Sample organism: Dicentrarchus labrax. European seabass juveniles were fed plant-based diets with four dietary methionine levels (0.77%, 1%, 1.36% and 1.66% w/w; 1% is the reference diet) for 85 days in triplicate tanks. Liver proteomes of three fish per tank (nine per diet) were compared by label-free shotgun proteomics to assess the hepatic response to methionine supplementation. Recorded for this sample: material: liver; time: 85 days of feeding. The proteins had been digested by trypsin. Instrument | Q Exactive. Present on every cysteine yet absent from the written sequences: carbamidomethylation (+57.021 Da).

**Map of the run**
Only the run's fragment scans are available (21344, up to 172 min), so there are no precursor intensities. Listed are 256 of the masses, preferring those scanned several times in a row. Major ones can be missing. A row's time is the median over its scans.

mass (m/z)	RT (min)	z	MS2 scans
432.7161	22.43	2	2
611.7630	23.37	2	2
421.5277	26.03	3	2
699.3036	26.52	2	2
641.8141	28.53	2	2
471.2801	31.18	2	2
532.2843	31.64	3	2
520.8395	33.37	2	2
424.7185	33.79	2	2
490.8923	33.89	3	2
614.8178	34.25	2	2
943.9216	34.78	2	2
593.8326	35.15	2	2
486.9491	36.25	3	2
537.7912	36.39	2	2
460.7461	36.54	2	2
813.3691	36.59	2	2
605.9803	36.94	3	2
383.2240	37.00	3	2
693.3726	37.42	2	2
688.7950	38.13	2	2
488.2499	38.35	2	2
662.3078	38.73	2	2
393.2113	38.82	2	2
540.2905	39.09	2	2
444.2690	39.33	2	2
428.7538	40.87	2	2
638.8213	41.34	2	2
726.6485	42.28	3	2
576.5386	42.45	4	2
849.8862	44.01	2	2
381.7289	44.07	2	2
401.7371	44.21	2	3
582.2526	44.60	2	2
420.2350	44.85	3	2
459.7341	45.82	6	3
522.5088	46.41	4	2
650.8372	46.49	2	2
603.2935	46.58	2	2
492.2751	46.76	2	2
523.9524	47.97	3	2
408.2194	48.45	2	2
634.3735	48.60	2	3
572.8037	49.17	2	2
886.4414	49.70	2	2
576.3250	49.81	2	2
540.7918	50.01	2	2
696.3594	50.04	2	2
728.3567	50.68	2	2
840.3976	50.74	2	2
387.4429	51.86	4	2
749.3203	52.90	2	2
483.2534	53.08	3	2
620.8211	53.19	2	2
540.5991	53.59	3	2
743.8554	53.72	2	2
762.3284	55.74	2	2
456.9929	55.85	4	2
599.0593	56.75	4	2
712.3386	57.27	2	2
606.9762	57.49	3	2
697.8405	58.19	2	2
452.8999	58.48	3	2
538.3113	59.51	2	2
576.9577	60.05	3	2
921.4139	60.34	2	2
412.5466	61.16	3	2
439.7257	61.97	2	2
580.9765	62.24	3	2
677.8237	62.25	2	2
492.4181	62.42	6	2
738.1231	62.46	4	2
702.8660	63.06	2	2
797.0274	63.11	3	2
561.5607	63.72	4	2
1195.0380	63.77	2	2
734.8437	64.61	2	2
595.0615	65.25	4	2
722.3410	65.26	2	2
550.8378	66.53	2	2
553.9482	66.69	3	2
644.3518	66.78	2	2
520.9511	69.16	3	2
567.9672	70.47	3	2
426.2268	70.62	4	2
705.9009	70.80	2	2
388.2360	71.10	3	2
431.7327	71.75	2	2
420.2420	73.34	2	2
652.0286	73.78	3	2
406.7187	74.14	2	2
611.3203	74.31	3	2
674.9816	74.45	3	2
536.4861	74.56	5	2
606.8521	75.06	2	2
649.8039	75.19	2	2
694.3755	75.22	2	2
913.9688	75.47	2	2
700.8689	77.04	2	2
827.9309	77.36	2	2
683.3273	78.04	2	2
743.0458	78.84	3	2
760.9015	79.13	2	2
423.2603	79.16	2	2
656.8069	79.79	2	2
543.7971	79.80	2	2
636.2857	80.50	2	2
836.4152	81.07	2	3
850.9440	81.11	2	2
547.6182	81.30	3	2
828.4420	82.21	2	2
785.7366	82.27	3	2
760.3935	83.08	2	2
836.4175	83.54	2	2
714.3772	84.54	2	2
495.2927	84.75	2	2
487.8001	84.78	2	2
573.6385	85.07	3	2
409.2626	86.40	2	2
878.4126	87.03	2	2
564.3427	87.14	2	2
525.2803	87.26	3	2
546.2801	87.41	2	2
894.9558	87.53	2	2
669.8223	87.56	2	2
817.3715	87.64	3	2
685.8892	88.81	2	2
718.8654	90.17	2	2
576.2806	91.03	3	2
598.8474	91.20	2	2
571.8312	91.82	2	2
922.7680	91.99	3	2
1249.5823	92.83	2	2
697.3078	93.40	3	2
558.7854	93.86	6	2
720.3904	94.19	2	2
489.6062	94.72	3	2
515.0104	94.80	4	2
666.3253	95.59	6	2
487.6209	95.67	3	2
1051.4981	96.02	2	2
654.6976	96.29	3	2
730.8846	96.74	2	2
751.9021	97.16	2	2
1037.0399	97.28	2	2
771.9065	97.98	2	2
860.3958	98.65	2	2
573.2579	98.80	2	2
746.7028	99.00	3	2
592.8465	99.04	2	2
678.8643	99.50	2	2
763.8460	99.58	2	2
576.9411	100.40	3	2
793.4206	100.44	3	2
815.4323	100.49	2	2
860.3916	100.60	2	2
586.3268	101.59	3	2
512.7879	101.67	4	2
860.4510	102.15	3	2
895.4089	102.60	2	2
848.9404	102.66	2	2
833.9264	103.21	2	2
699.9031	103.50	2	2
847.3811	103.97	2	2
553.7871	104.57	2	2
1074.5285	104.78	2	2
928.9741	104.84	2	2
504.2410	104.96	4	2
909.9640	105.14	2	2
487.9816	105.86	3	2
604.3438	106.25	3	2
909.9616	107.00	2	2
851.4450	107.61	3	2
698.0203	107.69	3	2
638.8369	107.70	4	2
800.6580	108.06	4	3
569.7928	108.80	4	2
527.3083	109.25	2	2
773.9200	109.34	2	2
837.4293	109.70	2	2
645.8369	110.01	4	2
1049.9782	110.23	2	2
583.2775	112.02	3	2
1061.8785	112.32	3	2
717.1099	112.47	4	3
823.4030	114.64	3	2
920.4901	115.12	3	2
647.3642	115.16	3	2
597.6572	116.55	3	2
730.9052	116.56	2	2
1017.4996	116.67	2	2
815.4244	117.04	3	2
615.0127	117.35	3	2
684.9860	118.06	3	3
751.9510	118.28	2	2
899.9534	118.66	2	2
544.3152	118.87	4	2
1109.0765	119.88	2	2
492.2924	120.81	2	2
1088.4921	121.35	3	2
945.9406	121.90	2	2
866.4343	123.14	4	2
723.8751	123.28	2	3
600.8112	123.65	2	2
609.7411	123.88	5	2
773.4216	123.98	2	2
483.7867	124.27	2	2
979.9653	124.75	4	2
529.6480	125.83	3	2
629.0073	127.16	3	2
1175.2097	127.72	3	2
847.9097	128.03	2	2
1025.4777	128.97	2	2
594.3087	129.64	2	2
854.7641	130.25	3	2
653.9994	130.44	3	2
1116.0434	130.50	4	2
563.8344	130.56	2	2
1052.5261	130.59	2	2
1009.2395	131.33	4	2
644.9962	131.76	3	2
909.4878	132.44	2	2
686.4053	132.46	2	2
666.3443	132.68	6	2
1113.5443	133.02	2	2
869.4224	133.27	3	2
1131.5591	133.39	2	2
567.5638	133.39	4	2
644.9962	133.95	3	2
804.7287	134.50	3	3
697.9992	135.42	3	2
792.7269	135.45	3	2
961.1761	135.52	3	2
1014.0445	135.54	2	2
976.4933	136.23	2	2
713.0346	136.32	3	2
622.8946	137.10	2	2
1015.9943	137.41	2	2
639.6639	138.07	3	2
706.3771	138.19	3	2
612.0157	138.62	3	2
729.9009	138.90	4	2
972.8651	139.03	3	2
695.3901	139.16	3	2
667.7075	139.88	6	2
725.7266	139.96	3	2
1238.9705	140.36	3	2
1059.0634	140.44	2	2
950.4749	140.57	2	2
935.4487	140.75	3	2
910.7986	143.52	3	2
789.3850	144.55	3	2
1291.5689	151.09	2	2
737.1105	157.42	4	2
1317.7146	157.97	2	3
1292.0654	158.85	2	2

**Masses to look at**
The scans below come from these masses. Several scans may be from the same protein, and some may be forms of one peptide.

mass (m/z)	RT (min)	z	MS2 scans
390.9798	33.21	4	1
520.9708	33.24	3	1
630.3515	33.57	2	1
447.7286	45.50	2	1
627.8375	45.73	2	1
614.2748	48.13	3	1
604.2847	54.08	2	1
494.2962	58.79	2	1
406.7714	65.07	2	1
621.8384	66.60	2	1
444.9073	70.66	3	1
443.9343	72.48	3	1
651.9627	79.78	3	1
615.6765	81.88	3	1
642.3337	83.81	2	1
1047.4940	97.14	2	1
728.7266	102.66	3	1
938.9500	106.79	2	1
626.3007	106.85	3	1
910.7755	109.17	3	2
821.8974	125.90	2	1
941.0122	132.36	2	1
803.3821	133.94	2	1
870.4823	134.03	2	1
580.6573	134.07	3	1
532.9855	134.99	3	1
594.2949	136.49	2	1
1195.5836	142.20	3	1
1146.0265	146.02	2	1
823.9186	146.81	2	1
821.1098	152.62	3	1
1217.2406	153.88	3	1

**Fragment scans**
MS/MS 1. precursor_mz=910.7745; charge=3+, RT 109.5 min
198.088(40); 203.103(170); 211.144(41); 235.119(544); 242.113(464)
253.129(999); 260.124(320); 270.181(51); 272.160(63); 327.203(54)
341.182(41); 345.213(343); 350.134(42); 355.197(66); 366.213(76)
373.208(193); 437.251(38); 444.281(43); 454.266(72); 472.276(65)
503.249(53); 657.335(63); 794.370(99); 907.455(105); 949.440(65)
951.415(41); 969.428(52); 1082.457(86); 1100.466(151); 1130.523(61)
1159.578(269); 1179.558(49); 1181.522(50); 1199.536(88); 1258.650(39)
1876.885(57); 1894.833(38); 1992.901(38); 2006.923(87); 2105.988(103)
Peptide matches: unassigned

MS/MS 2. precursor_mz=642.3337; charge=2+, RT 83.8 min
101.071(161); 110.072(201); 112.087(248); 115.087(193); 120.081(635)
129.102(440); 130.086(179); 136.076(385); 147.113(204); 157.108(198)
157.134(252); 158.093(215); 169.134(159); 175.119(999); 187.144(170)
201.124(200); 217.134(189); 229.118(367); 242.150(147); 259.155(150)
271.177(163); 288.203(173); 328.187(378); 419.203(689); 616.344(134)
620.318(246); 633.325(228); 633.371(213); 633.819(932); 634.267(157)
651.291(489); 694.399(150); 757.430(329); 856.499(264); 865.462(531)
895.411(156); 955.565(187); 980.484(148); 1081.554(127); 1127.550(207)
Peptide matches:
#1 RFDTMPFTLR, probability 99%
From: Proliferation-associated 2G4, b (A0A8C4ETN3)
Peak labels:
mz,ion
112.087,R-NH3 immonium
120.081,F immonium
157.108,y1-H2O+
158.093,y1-NH3+
175.119,y1+
271.177,y2-NH3+
288.203,y2+
419.203,b3+
616.344,y5-NH3+
633.325,precursor-H2O++
633.371,y5+
633.819,precursor-NH3++
634.267,b5-NH3+
651.291,b5+
865.462,y7+
895.411,b7+
980.484,y8+
1127.550,y9+
Probable co-eluting peptide: IDVVVNNAGILR [z=2] - b2+ 229.118, b3+ 328.187, y7+ 757.430, y8+ 856.499, y9+ 955.565

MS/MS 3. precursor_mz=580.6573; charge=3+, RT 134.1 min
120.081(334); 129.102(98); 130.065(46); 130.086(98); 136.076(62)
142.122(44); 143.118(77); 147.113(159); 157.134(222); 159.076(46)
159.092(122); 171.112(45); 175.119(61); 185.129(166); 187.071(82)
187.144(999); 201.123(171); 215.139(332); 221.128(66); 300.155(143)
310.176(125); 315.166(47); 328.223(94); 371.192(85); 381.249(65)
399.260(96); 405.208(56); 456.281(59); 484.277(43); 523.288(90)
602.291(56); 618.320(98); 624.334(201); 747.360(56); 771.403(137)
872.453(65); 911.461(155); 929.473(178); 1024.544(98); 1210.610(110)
Peptide matches:
#1 TILAIGELGTFTNVYK, probability 99%
From: Deoxyribose-phosphate aldolase (A0A8P4KMP5)
Peak labels:
mz,ion
120.081,F immonium
129.102,y1-H2O+
130.086,y1-NH3+
136.076,Y immonium
143.118,internal IG-CO
147.113,y1+
157.134,internal LA-CO
159.076,internal GT
171.112,internal IG
185.129,internal LA
187.071,internal GE
187.144,a2+
215.139,b2+
300.155,internal IGE
310.176,y2+
315.166,internal TNV
328.223,b3+
371.192,internal AIGE
381.249,b4-H2O+
399.260,b4+
523.288,y4+
624.334,y5+
771.403,y6+
872.453,y7+
911.461,y8-H2O+
929.473,y8+
1024.544,y9-H2O+
1210.610,y11-H2O+

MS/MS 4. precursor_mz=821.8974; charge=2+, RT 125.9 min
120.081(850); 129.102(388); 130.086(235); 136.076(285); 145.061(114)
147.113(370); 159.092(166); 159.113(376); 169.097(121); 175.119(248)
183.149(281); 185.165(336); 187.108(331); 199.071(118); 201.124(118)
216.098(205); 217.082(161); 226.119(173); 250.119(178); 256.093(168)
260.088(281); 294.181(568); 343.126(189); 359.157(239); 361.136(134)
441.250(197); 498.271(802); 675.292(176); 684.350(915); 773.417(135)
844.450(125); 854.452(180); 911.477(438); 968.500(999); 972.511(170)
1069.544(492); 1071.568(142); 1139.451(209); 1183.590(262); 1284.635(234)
Peptide matches:
#1 VSGDTNTGGGIWGFFK, probability 99%
From: Non-canonical purine NTP phosphatase/PRRC1 domain-containing protein (prrc1, A0A8P4GJ82)
Peak labels:
mz,ion
120.081,F immonium
129.102,y1-H2O+
130.086,y1-NH3+
145.061,internal SG
147.113,y1+
159.092,W immonium
159.113,a2+
169.097,b2-H2O+
187.108,b2+
199.071,internal DT-H2O
216.098,internal TN
217.082,internal DT
226.119,b3-H2O+
260.088,internal SGD
294.181,y2+
359.157,b4+
361.136,internal SGDT
441.250,y3+
498.271,y4+
675.292,b7+
684.350,y5+
854.452,y7+
911.477,y8+
968.500,y9+
1069.544,y10+
1183.590,y11+
1284.635,y12+

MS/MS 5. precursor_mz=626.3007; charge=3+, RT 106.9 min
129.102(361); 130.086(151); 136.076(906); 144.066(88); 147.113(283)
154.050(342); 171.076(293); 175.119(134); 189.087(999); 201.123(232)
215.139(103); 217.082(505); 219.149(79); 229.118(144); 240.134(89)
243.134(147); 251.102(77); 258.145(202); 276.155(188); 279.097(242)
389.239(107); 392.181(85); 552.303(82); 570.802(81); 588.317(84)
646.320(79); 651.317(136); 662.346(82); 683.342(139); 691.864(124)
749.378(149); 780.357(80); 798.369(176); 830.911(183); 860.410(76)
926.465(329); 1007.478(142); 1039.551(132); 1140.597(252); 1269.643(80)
Peptide matches:
#1 SEYDLETIKDMYLEK, probability 99%
From: Annexin (anxa13, A0A8P4GHC2)
Peak labels:
mz,ion
129.102,y1-H2O+
130.086,y1-NH3+
136.076,Y immonium
147.113,y1+
189.087,a2+
201.123,internal DL-CO
215.139,internal TI
217.082,b2+
229.118,internal DL
243.134,internal LE
251.102,internal YD-CO
258.145,y2-H2O+
276.155,y2+
279.097,internal YD
389.239,y3+
392.181,internal YDL
552.303,y4+
570.802,y9++
683.342,y5+
691.864,y11++
749.378,y12++
780.357,y6-H2O+
798.369,y6+
830.911,y13++
926.465,y7+
1039.551,y8+
1140.597,y9+
1269.643,y10+

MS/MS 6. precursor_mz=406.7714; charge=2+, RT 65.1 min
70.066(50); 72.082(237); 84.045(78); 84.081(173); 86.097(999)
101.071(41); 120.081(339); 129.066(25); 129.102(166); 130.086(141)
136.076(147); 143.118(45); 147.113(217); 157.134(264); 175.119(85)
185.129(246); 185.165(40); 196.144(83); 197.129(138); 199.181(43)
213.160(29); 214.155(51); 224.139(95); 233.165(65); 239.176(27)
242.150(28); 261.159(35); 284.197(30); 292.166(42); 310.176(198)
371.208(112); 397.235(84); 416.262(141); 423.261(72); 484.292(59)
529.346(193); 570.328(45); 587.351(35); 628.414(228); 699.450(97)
Peptide matches:
#1 LAVLQIR, probability 95%
From: Proteasome assembly chaperone 2 (psmg2, A0A8C4DKF2)
Peak labels:
mz,ion
72.082,V immonium
84.045,Q-NH3 immonium
86.097,L/I immonium
101.071,Q immonium
157.134,a2+
175.119,y1+
185.129,b2+
185.165,internal VL-CO
213.160,internal VL
214.155,internal LQ-CO
242.150,internal LQ
284.197,b3+
416.262,y3+
529.346,y4+
628.414,y5+
699.450,y6+

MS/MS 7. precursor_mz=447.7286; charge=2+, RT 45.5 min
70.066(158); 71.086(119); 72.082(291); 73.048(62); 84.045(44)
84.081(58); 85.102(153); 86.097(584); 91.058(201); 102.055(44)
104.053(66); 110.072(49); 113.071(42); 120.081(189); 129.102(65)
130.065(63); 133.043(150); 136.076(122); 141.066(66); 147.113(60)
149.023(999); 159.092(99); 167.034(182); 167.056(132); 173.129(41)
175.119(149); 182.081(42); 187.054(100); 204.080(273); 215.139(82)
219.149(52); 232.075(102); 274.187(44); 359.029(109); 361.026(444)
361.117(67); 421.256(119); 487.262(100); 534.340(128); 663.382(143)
Peptide matches:
#1 CAEIFVR, probability 99%
From: Elongation factor 1-beta (farsb, A0A8C4H412)
Peak labels:
mz,ion
72.082,V immonium
84.045,E-H2O immonium
86.097,L/I immonium
102.055,E immonium
120.081,F immonium
133.043,a1+
175.119,y1+
204.080,a2+
232.075,b2+
274.187,y2+
361.117,b3+
421.256,y3+
534.340,y4+
663.382,y5+

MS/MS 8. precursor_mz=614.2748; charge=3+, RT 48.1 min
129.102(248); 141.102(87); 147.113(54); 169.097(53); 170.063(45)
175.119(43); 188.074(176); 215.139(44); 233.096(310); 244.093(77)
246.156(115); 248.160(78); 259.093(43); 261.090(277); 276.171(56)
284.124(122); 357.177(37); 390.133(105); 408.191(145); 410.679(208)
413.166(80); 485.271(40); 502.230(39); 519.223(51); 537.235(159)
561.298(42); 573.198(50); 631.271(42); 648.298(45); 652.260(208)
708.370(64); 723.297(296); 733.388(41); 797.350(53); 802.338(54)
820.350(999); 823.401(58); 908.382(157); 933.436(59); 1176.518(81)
Peptide matches:
#1 MEEFKDQLPADECTK, probability 99%
From: Stress-70 protein, mitochondrial (hspa9, A0A8C4HGC6)
Peak labels:
mz,ion
129.102,y1-H2O+
141.102,internal PA-CO
147.113,y1+
169.097,internal PA
233.096,a2+
244.093,internal DQ
248.160,y2+
259.093,internal EE
261.090,b2+
276.171,internal FK
284.124,internal PAD
357.177,internal DQL
390.133,b3+
408.191,y3+
410.679,y7++
413.166,internal PADE
485.271,internal KDQL
502.230,b8-H2O++
519.223,y4-H2O+
537.235,y4+
573.198,internal PADEC
652.260,y5+
723.297,y6+
802.338,y7-H2O+
820.350,y7+
908.382,b7+
933.436,y8+
1176.518,y10+

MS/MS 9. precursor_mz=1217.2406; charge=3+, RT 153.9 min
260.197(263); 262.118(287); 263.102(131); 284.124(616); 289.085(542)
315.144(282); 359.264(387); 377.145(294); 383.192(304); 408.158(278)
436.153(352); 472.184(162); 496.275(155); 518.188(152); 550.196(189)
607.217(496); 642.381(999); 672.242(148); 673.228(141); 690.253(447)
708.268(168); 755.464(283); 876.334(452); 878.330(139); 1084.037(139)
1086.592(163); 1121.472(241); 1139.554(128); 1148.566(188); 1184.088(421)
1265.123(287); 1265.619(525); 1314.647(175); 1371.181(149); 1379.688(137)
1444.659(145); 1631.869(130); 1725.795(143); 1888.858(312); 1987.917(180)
Peptide matches:
#1 (ac)-MDFNGTWQVYAQENYEEFLRAMELPADVIK, probability 90%
From: Cytosolic fatty-acid binding proteins domain-containing protein (A0A8C4E9B1)
Peak labels:
mz,ion
260.197,y2+
262.118,internal FN
263.102,internal DF
284.124,internal PAD
289.085,b2+
315.144,internal WQ
359.264,y3+
377.145,internal DFN
383.192,internal PADV
408.158,a3+
436.153,b3+
496.275,internal PADVI
550.196,b4+
607.217,b5+
642.381,y6+
690.253,b6-H2O+
708.268,b6+
755.464,y7+
876.334,b7-H2O+
1084.037,y18++
1086.592,y10+
1121.472,b9+
1139.554,y19-NH3++
1265.123,y21++
1265.619,y21++ isotope
1314.647,y22++
1631.869,y14+

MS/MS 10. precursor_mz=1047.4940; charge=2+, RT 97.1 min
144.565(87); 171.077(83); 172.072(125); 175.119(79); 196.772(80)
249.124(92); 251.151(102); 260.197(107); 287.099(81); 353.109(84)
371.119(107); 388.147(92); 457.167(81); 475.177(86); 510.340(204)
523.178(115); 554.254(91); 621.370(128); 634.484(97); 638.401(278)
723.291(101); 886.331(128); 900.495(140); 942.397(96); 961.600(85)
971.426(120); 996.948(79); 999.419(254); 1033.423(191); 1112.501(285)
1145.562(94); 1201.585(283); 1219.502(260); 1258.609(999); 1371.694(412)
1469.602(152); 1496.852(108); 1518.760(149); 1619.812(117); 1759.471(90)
Peptide matches:
#1 STNGDTFLGGEDFDQHLLK, probability 99%
From: Stress-70 protein, mitochondrial (hspa9, A0A8C4HGC6)
Peak labels:
mz,ion
171.077,b2-H2O+
172.072,internal NG
249.124,internal TF
251.151,internal HL
260.197,y2+
287.099,internal NGD
388.147,internal TNGD
457.167,b5-H2O+
475.177,b5+
510.340,y4+
621.370,y5-NH3+
638.401,y5+
723.291,b7+
900.495,y7+
1201.585,y10+
1258.609,y11+
1371.694,y12+
1518.760,y13+
1619.812,y14+

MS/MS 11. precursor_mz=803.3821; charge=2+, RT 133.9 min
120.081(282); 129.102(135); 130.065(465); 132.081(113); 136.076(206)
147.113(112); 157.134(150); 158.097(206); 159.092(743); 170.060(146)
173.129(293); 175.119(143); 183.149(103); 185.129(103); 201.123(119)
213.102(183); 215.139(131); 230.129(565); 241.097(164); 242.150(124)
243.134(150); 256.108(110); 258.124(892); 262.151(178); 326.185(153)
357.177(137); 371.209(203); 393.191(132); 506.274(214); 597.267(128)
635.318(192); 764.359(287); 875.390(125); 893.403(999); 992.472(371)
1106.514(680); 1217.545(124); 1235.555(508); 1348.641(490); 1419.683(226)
Peptide matches:
#1 WALENVEEELMSR, probability 99%
From: ER membrane protein complex subunit 3 (LOC127377869, A0A8P4KSI0)
Peak labels:
mz,ion
157.134,internal AL-CO
159.092,W immonium
175.119,y1+
185.129,internal AL
215.139,internal LE-CO
230.129,a2+
243.134,internal LE
258.124,b2+
262.151,y2+
357.177,internal LEN
371.209,b3+
393.191,y3+
506.274,y4+
597.267,b5-NH3+
635.318,y5+
764.359,y6+
875.390,y7-H2O+
893.403,y7+
992.472,y8+
1106.514,y9+
1217.545,y10-H2O+
1235.555,y10+
1348.641,y11+
1419.683,y12+

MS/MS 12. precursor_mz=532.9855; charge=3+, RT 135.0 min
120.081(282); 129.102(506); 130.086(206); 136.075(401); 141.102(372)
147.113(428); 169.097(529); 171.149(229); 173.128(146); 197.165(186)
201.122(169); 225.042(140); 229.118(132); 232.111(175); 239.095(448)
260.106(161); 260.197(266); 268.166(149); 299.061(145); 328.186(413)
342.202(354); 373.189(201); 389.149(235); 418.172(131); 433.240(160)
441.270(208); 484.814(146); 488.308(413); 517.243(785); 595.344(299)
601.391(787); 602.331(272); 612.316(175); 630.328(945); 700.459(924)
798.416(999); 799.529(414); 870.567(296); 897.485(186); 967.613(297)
Peptide matches:
#1 KECVLPAVVLDLLK, probability 99%
From: Myb-binding protein 1A (mybbp1a, A0A8C4F9M5)
Peak labels:
mz,ion
129.102,y1-H2O+
130.086,y1-NH3+
141.102,internal PA-CO
147.113,y1+
169.097,internal PA
201.122,internal LD-CO
229.118,internal LD
232.111,internal CV-CO
260.106,internal CV
260.197,y2+
268.166,internal PAV
328.186,internal VLD
342.202,internal LDL
373.189,internal CVL
389.149,internal ECV
418.172,b3+
441.270,internal VLDL
488.308,y4+
517.243,b4+
595.344,internal PAVVLD
601.391,y5+
602.331,a5+
612.316,b5-H2O+
630.328,b5+
700.459,y6+
798.416,b7+
799.529,y7+
870.567,y8+
897.485,b8+
967.613,y9+

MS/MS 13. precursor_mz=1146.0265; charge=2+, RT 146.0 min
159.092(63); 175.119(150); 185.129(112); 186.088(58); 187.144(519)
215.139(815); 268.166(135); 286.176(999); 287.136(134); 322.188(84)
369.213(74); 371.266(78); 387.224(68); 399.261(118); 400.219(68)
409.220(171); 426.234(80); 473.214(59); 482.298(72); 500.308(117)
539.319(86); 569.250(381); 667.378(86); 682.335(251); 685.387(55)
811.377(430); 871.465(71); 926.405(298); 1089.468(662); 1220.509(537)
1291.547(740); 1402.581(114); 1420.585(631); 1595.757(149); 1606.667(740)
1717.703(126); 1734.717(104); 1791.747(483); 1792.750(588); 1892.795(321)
Peptide matches:
#1 TLALTGQWEAMYDEICSFR, probability 99%
From: Deoxyribose-phosphate aldolase (A0A8P4KMP5)
Peak labels:
mz,ion
159.092,W immonium
175.119,y1+
185.129,internal LA
186.088,internal GQ
187.144,a2+
215.139,b2+
268.166,b3-H2O+
286.176,b3+
287.136,internal TGQ
322.188,y2+
371.266,a4+
399.261,b4+
400.219,internal LTGQ
409.220,y3+
473.214,internal TGQW
482.298,b5-H2O+
500.308,b5+
539.319,b6-H2O+
569.250,y4+
667.378,b7-H2O+
682.335,y5+
685.387,b7+
811.377,y6+
871.465,b8+
926.405,y7+
1089.468,y8+
1220.509,y9+
1291.547,y10+
1402.581,y11-H2O+
1420.585,y11+
1606.667,y12+
1717.703,y13-NH3+
1734.717,y13+
1791.747,y14+
1792.750,y14+ isotope
1892.795,y15+

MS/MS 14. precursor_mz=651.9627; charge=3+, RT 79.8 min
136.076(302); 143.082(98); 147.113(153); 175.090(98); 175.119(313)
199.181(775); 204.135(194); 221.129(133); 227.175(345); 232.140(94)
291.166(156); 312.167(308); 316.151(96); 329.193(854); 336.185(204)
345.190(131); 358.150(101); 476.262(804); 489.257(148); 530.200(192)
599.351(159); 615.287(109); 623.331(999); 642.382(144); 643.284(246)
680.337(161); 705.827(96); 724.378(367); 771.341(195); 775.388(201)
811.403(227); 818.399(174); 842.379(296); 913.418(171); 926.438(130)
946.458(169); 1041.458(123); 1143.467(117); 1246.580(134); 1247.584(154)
Peptide matches:
#1 GDGYHIQAADDSTFFPGR, probability 99%
From: Elongation factor 1-beta (farsb, A0A8C4H412)
Peak labels:
mz,ion
136.076,Y immonium
143.082,internal AA
175.119,y1+
232.140,y2+
312.167,y5++
329.193,y3+
358.150,internal GYH
476.262,y4+
530.200,b5+
615.287,a6+
623.331,y5+
643.284,b6+
724.378,y6+
771.341,b7+
811.403,y7+
842.379,b8+
913.418,b9+
926.438,y8+
1041.458,y9+
1143.467,b11+

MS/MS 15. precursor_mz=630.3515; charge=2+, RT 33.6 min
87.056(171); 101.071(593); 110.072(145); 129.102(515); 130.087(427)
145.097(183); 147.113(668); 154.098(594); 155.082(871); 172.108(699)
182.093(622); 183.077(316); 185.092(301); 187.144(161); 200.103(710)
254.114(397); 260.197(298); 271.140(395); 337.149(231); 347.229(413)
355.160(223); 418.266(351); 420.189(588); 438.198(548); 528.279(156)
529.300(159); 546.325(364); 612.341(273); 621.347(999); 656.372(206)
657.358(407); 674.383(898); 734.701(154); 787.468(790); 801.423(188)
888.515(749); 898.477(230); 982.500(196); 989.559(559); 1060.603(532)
Peptide matches:
#1 QAATTLQQASLK, probability 99%
From: Stress-70 protein, mitochondrial (hspa9, A0A8C4HGC6)
Peak labels:
mz,ion
101.071,a1+
129.102,y1-H2O+
130.087,y1-NH3+
147.113,y1+
172.108,a2+
182.093,b2-H2O+
183.077,b2-NH3+
200.103,b2+
254.114,b3-NH3+
260.197,y2+
271.140,b3+
347.229,y3+
355.160,b4-NH3+
418.266,y4+
529.300,y5-NH3+
546.325,y5+
621.347,precursor-H2O++
656.372,y6-H2O+
657.358,y6-NH3+
674.383,y6+
787.468,y7+
888.515,y8+
982.500,b10-H2O+
989.559,y9+
1060.603,y10+

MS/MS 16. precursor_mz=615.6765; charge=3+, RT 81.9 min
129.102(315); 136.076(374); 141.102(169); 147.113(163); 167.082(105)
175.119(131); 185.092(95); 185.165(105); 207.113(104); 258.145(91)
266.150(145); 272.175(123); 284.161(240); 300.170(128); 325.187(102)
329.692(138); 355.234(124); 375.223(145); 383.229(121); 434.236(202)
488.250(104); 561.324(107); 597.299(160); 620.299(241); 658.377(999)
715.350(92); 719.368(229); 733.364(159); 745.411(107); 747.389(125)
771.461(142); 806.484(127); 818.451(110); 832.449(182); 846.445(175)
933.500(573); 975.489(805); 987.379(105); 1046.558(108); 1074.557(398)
Peptide matches:
#1 FSARPSSLEVIPSVVEK, probability 99%
From: 2-hydroxyacyl-CoA lyase 1 (hacl1, A0A8C4H9B8)
Peak labels:
mz,ion
129.102,y1-H2O+
147.113,y1+
167.082,internal PS-H2O
185.092,internal PS
207.113,a2+
258.145,y2-H2O+
266.150,internal PSV-H2O
284.161,internal PSV
329.692,y6++
375.223,y3+
383.229,internal PSVV
488.250,b9++
561.324,y5+
658.377,y6+
715.350,b7-H2O+
733.364,b7+
771.461,y7+
818.451,a8+
846.445,b8+
975.489,b9+
1046.558,a10+
1074.557,b10+

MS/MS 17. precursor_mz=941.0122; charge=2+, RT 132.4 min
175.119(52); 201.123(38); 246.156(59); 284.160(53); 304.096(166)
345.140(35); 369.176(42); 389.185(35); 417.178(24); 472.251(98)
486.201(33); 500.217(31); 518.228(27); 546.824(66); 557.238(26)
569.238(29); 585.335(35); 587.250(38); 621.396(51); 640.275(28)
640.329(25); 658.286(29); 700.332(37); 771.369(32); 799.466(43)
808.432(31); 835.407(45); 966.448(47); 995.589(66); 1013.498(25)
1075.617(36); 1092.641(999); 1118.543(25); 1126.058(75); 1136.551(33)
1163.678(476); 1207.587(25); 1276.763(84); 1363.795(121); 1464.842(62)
Peptide matches:
#1 MGDLTSIAPPVTLLPEAR, probability 99%
From: 2-hydroxyacyl-CoA lyase 1 (hacl1, A0A8C4H9B8)
Peak labels:
mz,ion
175.119,y1+
201.123,internal SI
246.156,y2+
304.096,b3+
389.185,a4+
417.178,b4+
472.251,y4+
500.217,b5-H2O+
518.228,b5+
546.824,y10++
585.335,y5+
587.250,b6-H2O+
621.396,internal PPVTLL
700.332,b7-H2O+
771.369,b8-H2O+
799.466,y7+
995.589,y9+
1075.617,y10-NH3+
1092.641,y10+
1163.678,y11+
1276.763,y12+
1363.795,y13+
1464.842,y14+

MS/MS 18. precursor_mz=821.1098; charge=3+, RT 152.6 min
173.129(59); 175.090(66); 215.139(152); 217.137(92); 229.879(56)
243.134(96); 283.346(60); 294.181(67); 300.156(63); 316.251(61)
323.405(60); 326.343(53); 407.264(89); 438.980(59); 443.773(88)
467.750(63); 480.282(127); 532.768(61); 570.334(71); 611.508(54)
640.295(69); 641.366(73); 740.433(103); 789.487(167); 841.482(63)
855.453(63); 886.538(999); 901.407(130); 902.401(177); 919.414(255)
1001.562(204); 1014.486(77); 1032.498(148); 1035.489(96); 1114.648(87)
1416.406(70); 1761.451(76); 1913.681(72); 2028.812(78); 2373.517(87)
Peptide matches:
#1 ELAGSFENAILAMLDPPVIYAVK, probability 90%
From: Annexin (anxa13, A0A8P4GHC2)
Peak labels:
mz,ion
215.139,a2+
243.134,b2+
294.181,internal PPV
407.264,internal PPVI
443.773,y8++
480.282,y4+
641.366,internal PPVIYA
789.487,y7+
886.538,y8+
901.407,b9-H2O+
919.414,b9+
1001.562,y9+
1014.486,b10-H2O+
1032.498,b10+
1114.648,y10+

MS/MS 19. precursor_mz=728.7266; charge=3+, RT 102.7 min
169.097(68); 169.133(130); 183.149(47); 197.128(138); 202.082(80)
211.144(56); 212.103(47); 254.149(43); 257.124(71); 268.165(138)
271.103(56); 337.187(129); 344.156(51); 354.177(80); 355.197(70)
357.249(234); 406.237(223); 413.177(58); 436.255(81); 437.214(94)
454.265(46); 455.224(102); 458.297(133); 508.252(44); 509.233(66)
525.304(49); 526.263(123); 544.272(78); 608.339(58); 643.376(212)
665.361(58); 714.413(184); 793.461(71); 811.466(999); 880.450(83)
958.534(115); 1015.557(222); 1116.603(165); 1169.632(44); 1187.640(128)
Peptide matches:
#1 AANSSLPVASVATGFPAGQTPLK, probability 99%
From: Deoxyribose-phosphate aldolase (A0A8P4KMP5)
Peak labels:
mz,ion
169.097,internal PA
169.133,internal PV-CO
183.149,internal LP-CO
197.128,internal PV
202.082,internal NS
211.144,internal LP
257.124,b3+
268.165,internal PVA
344.156,b4+
354.177,internal PAGQ
355.197,internal PVAS
357.249,y3+
406.237,y8++
413.177,b5-H2O+
454.265,internal PVASV
455.224,internal PAGQT
458.297,y4+
525.304,internal PVASVA
526.263,b6-H2O+
544.272,b6+
643.376,y6+
714.413,y7+
793.461,y8-H2O+
811.466,y8+
880.450,b10-H2O+
958.534,y9+
1015.557,y10+
1116.603,y11+
1187.640,y12+

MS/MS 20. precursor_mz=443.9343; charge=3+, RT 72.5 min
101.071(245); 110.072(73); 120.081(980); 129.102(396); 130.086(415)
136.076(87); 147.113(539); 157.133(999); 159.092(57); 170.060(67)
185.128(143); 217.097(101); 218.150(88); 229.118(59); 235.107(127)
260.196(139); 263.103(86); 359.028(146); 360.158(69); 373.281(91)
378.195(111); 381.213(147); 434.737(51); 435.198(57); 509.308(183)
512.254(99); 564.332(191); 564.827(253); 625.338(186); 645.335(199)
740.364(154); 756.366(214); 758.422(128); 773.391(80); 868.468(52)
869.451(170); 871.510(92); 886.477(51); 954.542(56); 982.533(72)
Peptide matches:
#1 AIQPIRYDLLK, probability 99%
From: Deoxyribose-phosphate aldolase (A0A8P4KMP5)
Peak labels:
mz,ion
101.071,Q immonium
129.102,y1-H2O+
130.086,y1-NH3+
136.076,Y immonium
147.113,y1+
157.133,a2+
185.128,b2+
229.118,internal DL
260.196,y2+
373.281,y3+
435.198,internal RYD
509.308,y8++
564.332,y9-H2O++
564.827,y9-NH3++
645.335,internal PIRYD
758.422,internal PIRYDL

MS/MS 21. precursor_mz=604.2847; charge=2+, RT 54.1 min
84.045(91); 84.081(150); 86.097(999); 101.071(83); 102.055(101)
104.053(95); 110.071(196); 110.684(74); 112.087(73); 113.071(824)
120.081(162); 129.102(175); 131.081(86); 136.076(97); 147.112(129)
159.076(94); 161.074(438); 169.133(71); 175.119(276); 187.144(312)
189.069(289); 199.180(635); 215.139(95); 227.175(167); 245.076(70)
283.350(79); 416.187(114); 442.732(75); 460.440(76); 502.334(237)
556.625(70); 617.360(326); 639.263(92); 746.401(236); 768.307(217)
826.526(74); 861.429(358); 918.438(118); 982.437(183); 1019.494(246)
Peptide matches:
#1 GMGTDEDTLIR, probability 99%
From: Annexin (anxa13, A0A8P4GHC2)
Peak labels:
mz,ion
84.045,E-H2O immonium
86.097,L/I immonium
102.055,E immonium
104.053,M immonium
112.087,R-NH3 immonium
131.081,internal GT-CO
159.076,internal GT
161.074,a2+
175.119,y1+
187.144,internal TL-CO
189.069,b2+
199.180,internal LI-CO
215.139,internal TL
227.175,internal LI
245.076,internal DE
502.334,y4+
617.360,y5+
746.401,y6+
861.429,y7+
1019.494,y9+

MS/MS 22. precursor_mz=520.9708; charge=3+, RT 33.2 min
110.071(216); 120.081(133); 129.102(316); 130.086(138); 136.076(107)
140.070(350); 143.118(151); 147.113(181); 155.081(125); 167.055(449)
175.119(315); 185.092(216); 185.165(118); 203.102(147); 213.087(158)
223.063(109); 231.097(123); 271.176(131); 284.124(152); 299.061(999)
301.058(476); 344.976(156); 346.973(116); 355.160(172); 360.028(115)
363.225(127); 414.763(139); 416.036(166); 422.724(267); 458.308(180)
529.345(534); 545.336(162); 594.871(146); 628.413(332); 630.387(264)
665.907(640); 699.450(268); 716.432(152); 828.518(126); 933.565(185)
Peptide matches:
#1 ETAAVRPHAVAAVLR, probability 99%
From: Elongation factor 1-beta (farsb, A0A8C4H412)
Peak labels:
mz,ion
110.071,H immonium
175.119,y1+
203.102,a2+
213.087,b2-H2O+
231.097,b2+
271.176,y2-NH3+
284.124,b3-H2O+
355.160,b4-H2O+
422.724,b8-H2O++
458.308,y4+
529.345,y5+
545.336,y10++
594.871,y11++
628.413,y6+
630.387,y12++
665.907,y13++
699.450,y7+
716.432,y14++
933.565,y9+

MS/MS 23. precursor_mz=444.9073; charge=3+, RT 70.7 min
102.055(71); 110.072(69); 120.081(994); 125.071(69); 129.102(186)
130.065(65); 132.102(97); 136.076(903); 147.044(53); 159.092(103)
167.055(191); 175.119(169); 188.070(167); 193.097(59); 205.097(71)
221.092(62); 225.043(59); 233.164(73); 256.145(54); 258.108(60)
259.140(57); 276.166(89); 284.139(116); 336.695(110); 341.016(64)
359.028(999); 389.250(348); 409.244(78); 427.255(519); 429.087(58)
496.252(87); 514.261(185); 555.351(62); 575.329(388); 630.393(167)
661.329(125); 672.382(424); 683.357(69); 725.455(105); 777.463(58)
Peptide matches:
#1 KQQEFPWLTR, probability 99%
From: 2-hydroxyacyl-CoA lyase 1 (hacl1, A0A8C4H9B8)
Peak labels:
mz,ion
102.055,E immonium
120.081,b2-H2O++
159.092,W immonium
175.119,y1+
256.145,internal PW-CO
258.108,internal QE
259.140,y2-NH3+
276.166,y2+
284.139,internal PW
336.695,y5++
389.250,y3+
496.252,b4-H2O+
514.261,b4+
575.329,y4+
661.329,b5+
672.382,y5+

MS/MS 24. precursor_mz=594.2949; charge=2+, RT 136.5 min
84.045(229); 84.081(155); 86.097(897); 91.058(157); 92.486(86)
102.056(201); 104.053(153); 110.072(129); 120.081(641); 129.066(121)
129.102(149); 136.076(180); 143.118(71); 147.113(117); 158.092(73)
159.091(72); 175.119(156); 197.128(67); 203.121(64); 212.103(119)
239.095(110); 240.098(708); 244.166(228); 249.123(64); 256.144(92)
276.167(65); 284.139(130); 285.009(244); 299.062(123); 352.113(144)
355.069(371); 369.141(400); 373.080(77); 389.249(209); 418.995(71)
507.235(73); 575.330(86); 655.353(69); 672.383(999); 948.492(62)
Relative to scan 23, this peptide measures about 145.12 Da lighter. The peaks in common include that scan's y1+, y2+, y3+, y4+ and y5+. Moved by the same mass: scan 23's b4+ to 369.141 (b3+ here).
Peptide matches:
#1 (pyro)-QQEFPWLTR, probability 99%
From: 2-hydroxyacyl-CoA lyase 1 (hacl1, A0A8C4H9B8)
Peak labels:
mz,ion
84.045,a1+
86.097,L/I immonium
102.056,E immonium
120.081,F immonium
158.092,y1-NH3+
159.091,W immonium
175.119,y1+
212.103,a2+
240.098,b2+
256.144,internal PW-CO
276.167,y2+
284.139,internal PW
352.113,b3-NH3+
369.141,b3+
389.249,y3+
575.330,y4+
655.353,y5-NH3+
672.383,y5+
948.492,y7+

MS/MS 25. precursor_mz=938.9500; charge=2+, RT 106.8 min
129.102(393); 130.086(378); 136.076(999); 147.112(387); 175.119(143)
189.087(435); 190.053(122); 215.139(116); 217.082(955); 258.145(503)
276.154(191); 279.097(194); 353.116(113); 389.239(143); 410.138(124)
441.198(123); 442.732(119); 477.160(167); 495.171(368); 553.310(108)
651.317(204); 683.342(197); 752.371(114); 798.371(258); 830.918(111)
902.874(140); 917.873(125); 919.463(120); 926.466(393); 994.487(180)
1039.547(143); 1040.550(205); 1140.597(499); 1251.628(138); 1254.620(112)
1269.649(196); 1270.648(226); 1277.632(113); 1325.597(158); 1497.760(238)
Same neutral mass as scan 5, at another charge and at about the same time. Recurring here: that scan's y3+, y5+, y6+, y7+, y8+, y9+, y10+ and y13++.
Peptide matches:
#1 SEYDLETIKDMYLEK, probability 99%
From: Annexin (anxa13, A0A8P4GHC2)
Peak labels:
mz,ion
129.102,y1-H2O+
130.086,y1-NH3+
136.076,Y immonium
147.112,y1+
189.087,a2+
215.139,internal TI
217.082,b2+
258.145,y2-H2O+
276.154,y2+
279.097,internal YD
389.239,y3+
410.138,internal DMY
477.160,b4-H2O+
495.171,b4+
683.342,y5+
798.371,y6+
830.918,y13++
926.466,y7+
1039.547,y8+
1140.597,y9+
1251.628,y10-H2O+
1269.649,y10+
1270.648,y10+ isotope
1325.597,b11+
1497.760,y12+

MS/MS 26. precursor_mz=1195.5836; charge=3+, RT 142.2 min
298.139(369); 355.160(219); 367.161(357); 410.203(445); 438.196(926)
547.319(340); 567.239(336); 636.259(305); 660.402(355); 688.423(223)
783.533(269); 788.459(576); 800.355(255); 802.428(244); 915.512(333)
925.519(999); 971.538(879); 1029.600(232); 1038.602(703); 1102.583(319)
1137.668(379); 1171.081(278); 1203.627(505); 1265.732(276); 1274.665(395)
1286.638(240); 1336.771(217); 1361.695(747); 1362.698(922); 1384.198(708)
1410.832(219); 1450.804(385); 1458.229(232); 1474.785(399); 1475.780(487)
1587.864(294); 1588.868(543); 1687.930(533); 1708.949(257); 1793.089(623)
Peptide matches:
#1 QTGPAESFPVMVGDMDNTGSLNAQVIHQLTTAVR, probability 90%
From: Translocase of outer mitochondrial membrane 40 homolog (yeast) (tomm40, A0A8C4DA18)
Peak labels:
mz,ion
298.139,internal PAE
355.160,internal GPAE
367.161,b4-NH3+
438.196,b5-NH3+
547.319,y5+
567.239,b6-NH3+
660.402,y6+
788.459,y7+
800.355,b8-H2O+
925.519,y8+
1038.602,y9+
1137.668,y10+
1171.081,y22++
1265.732,y11+
1336.771,y12+
1384.198,y26++
1450.804,y13+
Probable co-eluting peptide: LSSSTQVVLLSATMPADVLEVTK [z=2] - y6+ 688.423, b8+ 802.428, b9+ 915.512, y9+ 971.538, y10+ 1102.583, y11+ 1203.627, y12+ 1274.665, y13+ 1361.695, y14+ 1474.785, y15+ 1587.864

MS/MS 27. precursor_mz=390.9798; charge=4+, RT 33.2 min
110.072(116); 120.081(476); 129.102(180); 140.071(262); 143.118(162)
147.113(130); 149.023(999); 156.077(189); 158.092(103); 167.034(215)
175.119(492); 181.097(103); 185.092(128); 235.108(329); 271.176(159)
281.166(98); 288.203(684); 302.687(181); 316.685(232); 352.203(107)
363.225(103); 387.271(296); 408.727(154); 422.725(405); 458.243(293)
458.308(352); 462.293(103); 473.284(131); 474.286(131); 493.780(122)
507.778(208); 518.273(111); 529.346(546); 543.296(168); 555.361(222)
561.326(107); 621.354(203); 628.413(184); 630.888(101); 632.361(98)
The same neutral mass as scan 22, at another charge and at about the same time. The peaks in common include that scan's y1+, y4+, y5+ and y6+.
Peptide matches:
#1 ETAAVRPHAVAAVLR, probability 90%
From: Elongation factor 1-beta (farsb, A0A8C4H412)
Peak labels:
mz,ion
110.072,H immonium
158.092,y1-NH3+
175.119,y1+
271.176,y2-NH3+
288.203,y2+
387.271,y3+
422.725,b8-H2O++
458.243,b9-H2O++
458.308,y4+
507.778,b10-H2O++
529.346,y5+
543.296,b11-H2O++
628.413,y6+

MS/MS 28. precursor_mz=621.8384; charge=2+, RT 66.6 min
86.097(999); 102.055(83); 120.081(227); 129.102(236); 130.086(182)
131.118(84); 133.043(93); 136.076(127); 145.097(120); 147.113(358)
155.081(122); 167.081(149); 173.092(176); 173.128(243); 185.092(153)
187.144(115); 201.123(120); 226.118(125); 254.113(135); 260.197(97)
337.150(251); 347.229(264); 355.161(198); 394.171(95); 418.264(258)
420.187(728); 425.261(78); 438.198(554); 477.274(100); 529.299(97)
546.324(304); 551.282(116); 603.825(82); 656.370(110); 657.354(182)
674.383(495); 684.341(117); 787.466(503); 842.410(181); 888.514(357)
Against scan 15, this peptide measures about 17.03 Da lighter. Shared peaks include that scan's y1+, y2+, y3+, y4+, y5+, y6+, y7+ and y8+. Shifted by that mass: that scan's b3+ to 254.113.
Peptide matches:
#1 (pyro)-QAATTLQQASLK, probability 99%
From: Stress-70 protein, mitochondrial (hspa9, A0A8C4HGC6)
Peak labels:
mz,ion
86.097,L/I immonium
129.102,y1-H2O+
130.086,y1-NH3+
145.097,internal AT-CO
147.113,y1+
155.081,a2+
173.092,internal AT
173.128,internal SL-CO
201.123,internal SL
226.118,a3+
254.113,b3+
260.197,y2+
337.150,b4-H2O+
347.229,y3+
355.161,b4+
418.264,y4+
438.198,b5-H2O+
529.299,y5-NH3+
546.324,y5+
551.282,b6-H2O+
656.370,y6-H2O+
657.354,y6-NH3+
674.383,y6+
787.466,y7+
888.514,y8+

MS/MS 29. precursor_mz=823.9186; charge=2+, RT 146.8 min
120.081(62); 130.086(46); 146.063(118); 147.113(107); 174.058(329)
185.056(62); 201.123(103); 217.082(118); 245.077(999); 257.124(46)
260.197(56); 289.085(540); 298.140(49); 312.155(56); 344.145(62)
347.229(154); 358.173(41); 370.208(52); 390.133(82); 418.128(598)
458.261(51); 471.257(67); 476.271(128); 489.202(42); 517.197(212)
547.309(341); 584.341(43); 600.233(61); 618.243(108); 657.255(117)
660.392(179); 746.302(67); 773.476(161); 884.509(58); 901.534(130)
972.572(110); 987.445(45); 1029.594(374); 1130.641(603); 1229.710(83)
Peptide matches:
#1 (ac)-MDEVTGAQLIAESLK, probability 99%
From: 2-hydroxyacyl-CoA lyase 1 (hacl1, A0A8C4H9B8)
Peak labels:
mz,ion
130.086,y1-NH3+
146.063,a1+
147.113,y1+
174.058,b1+
201.123,internal VT
217.082,internal ES
245.077,internal DE
257.124,internal GAQ
260.197,y2+
289.085,b2+
344.145,internal DEV
347.229,y3+
358.173,internal TGAQ
370.208,internal GAQL
390.133,a3+
418.128,b3+
458.261,y4-H2O+
476.271,y4+
489.202,a4+
517.197,b4+
547.309,y5+
600.233,b5-H2O+
618.243,b5+
657.255,b6-H2O+
660.392,y6+
746.302,b7+
773.476,y7+
884.509,y8-NH3+
901.534,y8+
972.572,y9+
987.445,b9+
1029.594,y10+
1130.641,y11+
1229.710,y12+

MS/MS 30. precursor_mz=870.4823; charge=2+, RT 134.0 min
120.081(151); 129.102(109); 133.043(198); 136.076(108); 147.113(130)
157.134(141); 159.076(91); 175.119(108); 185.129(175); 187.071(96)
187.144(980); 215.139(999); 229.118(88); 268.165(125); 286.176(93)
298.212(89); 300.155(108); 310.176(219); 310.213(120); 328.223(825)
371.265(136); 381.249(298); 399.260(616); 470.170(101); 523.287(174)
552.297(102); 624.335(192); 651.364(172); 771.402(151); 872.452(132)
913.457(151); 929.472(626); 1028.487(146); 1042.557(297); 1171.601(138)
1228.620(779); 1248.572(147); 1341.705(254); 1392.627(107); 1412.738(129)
The same neutral mass as scan 3, in a different charge state and at about the same time. Shared peaks include scan 3's b4+, y1+, y2+, y4+, y5+, y6+, y7+ and y8+.
Peptide matches:
#1 TILAIGELGTFTNVYK, probability 99%
From: Deoxyribose-phosphate aldolase (A0A8P4KMP5)
Peak labels:
mz,ion
120.081,F immonium
129.102,y1-H2O+
136.076,Y immonium
147.113,y1+
157.134,internal LA-CO
159.076,internal GT
185.129,internal LA
187.071,internal GE
187.144,a2+
215.139,b2+
298.212,internal ILA
300.155,internal IGE
310.176,y2+
310.213,b3-H2O+
328.223,b3+
371.265,a4+
381.249,b4-H2O+
399.260,b4+
523.287,y4+
624.335,y5+
771.402,y6+
872.452,y7+
929.472,y8+
1042.557,y9+
1171.601,y10+
1228.620,y11+
1341.705,y12+
1412.738,y13+

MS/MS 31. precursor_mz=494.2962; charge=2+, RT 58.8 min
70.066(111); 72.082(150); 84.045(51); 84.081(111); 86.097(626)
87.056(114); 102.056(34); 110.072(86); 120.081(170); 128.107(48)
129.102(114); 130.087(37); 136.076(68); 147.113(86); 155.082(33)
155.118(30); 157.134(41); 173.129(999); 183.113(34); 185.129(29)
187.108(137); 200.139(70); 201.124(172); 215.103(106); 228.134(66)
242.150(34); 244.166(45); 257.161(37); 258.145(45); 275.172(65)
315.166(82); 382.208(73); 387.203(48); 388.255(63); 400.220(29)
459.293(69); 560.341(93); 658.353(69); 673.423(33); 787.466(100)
Peptide matches:
#1 SINLTALQK, probability 99%
From: acylaminoacyl-peptidase (A0A8C4H3D3)
Peak labels:
mz,ion
84.045,Q-NH3 immonium
84.081,K-NH3 immonium
86.097,L/I immonium
87.056,N immonium
129.102,y1-H2O+
130.087,y1-NH3+
147.113,y1+
157.134,internal AL-CO
173.129,a2+
183.113,b2-H2O+
185.129,internal AL
200.139,internal IN-CO
201.124,b2+
228.134,internal IN
242.150,internal LQ
257.161,y2-H2O+
258.145,y2-NH3+
275.172,y2+
315.166,b3+
388.255,y3+
400.220,internal NLTA
459.293,y4+
560.341,y5+
673.423,y6+
787.466,y7+

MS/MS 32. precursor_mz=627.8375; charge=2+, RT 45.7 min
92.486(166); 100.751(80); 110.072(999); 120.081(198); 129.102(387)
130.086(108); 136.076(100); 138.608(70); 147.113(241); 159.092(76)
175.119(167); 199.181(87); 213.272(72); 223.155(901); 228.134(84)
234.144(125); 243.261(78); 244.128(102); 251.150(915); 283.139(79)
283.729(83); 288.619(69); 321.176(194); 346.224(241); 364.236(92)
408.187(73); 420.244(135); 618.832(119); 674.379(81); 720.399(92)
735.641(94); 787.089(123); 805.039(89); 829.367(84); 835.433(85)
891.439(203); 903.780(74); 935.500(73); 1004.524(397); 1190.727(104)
Peptide matches:
#1 HLIGGLEDVSSK, probability 99%
From: cGMP-dependent protein kinase (A0A8C4HCU7)
Peak labels:
mz,ion
110.072,H immonium
129.102,y1-H2O+
130.086,y1-NH3+
147.113,y1+
223.155,a2+
228.134,internal IGG
234.144,y2+
251.150,b2+
321.176,y3+
346.224,b3-H2O+
364.236,b3+
420.244,y4+
618.832,precursor-H2O++
720.399,b7+
835.433,b8+
891.439,y9+
1004.524,y10+

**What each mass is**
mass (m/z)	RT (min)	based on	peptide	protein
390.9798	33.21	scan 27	ETAAVRPHAVAAVLR	farsb
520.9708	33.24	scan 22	ETAAVRPHAVAAVLR	farsb
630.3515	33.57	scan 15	QAATTLQQASLK	hspa9
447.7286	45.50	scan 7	CAEIFVR	farsb
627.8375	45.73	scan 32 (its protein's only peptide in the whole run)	HLIGGLEDVSSK	cGMP-dependent protein kinase (A0A8C4HCU7) (rests on one peptide)
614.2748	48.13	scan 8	MEEFKDQLPADECTK	hspa9
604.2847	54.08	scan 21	GMGTDEDTLIR	anxa13
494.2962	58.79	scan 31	SINLTALQK	acylaminoacyl-peptidase (A0A8C4H3D3)
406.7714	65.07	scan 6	LAVLQIR	psmg2
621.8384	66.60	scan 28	(pyro)-QAATTLQQASLK	hspa9
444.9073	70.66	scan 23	KQQEFPWLTR	hacl1
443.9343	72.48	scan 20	AIQPIRYDLLK	Deoxyribose-phosphate aldolase (A0A8P4KMP5)
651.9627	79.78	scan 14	GDGYHIQAADDSTFFPGR	farsb
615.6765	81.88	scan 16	FSARPSSLEVIPSVVEK	hacl1
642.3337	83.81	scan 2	RFDTMPFTLR	Proliferation-associated 2G4, b (A0A8C4ETN3)
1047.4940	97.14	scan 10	STNGDTFLGGEDFDQHLLK	hspa9
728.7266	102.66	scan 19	AANSSLPVASVATGFPAGQTPLK	Deoxyribose-phosphate aldolase (A0A8P4KMP5)
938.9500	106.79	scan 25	SEYDLETIKDMYLEK	anxa13
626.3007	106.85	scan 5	SEYDLETIKDMYLEK	anxa13
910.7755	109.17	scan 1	no label	-
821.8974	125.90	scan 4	VSGDTNTGGGIWGFFK	prrc1
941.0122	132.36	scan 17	MGDLTSIAPPVTLLPEAR	hacl1
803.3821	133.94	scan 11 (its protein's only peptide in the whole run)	WALENVEEELMSR	ER membrane protein complex subunit 3 (A0A8P4KSI0) (rests on one peptide)
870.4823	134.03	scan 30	TILAIGELGTFTNVYK	Deoxyribose-phosphate aldolase (A0A8P4KMP5)
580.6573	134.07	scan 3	TILAIGELGTFTNVYK	Deoxyribose-phosphate aldolase (A0A8P4KMP5)
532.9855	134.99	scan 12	KECVLPAVVLDLLK	mybbp1a
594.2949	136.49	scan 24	(pyro)-QQEFPWLTR	hacl1
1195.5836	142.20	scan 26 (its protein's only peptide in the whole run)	QTGPAESFPVMVGDMDNTGSLNAQVIHQLTTAVR	tomm40 (rests on one peptide)
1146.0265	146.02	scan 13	TLALTGQWEAMYDEICSFR	Deoxyribose-phosphate aldolase (A0A8P4KMP5)
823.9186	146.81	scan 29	(ac)-MDEVTGAQLIAESLK	hacl1
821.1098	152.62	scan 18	ELAGSFENAILAMLDPPVIYAVK	anxa13
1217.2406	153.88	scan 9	(ac)-MDFNGTWQVYAQENYEEFLRAMELPADVIK	Cytosolic fatty-acid binding proteins domain-containing protein (A0A8C4E9B1)

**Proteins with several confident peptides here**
- Scans 3, 13, 19, 20 and 30: 4 peptides of Deoxyribose-phosphate aldolase (A0A8P4KMP5). These scans cover residues 94-104, 134-156, 180-198 and 208-223 of its 337 residues.
- Scans 5, 18, 21 and 25: 3 peptides of Annexin (anxa13, A0A8P4GHC2). These scans cover residues 123-145, 312-322 and 328-342 of its 368 residues.
- Scans 7, 14, 22 and 27: 3 peptides of Elongation factor 1-beta (farsb, A0A8C4H412). These scans cover residues 114-128 and 530-554 of its 848 residues.
- Scans 8, 10, 15 and 28: 3 peptides of Stress-70 protein, mitochondrial (hspa9, A0A8C4HGC6). These scans cover residues 266-284, 596-610 and 635-646 of its 685 residues.
- Scans 16, 17, 23, 24 and 29: 5 peptides of 2-hydroxyacyl-CoA lyase 1 (hacl1, A0A8C4H9B8). These scans cover residues 1-15, 127-143, 490-507 and 556-565 of its 568 residues.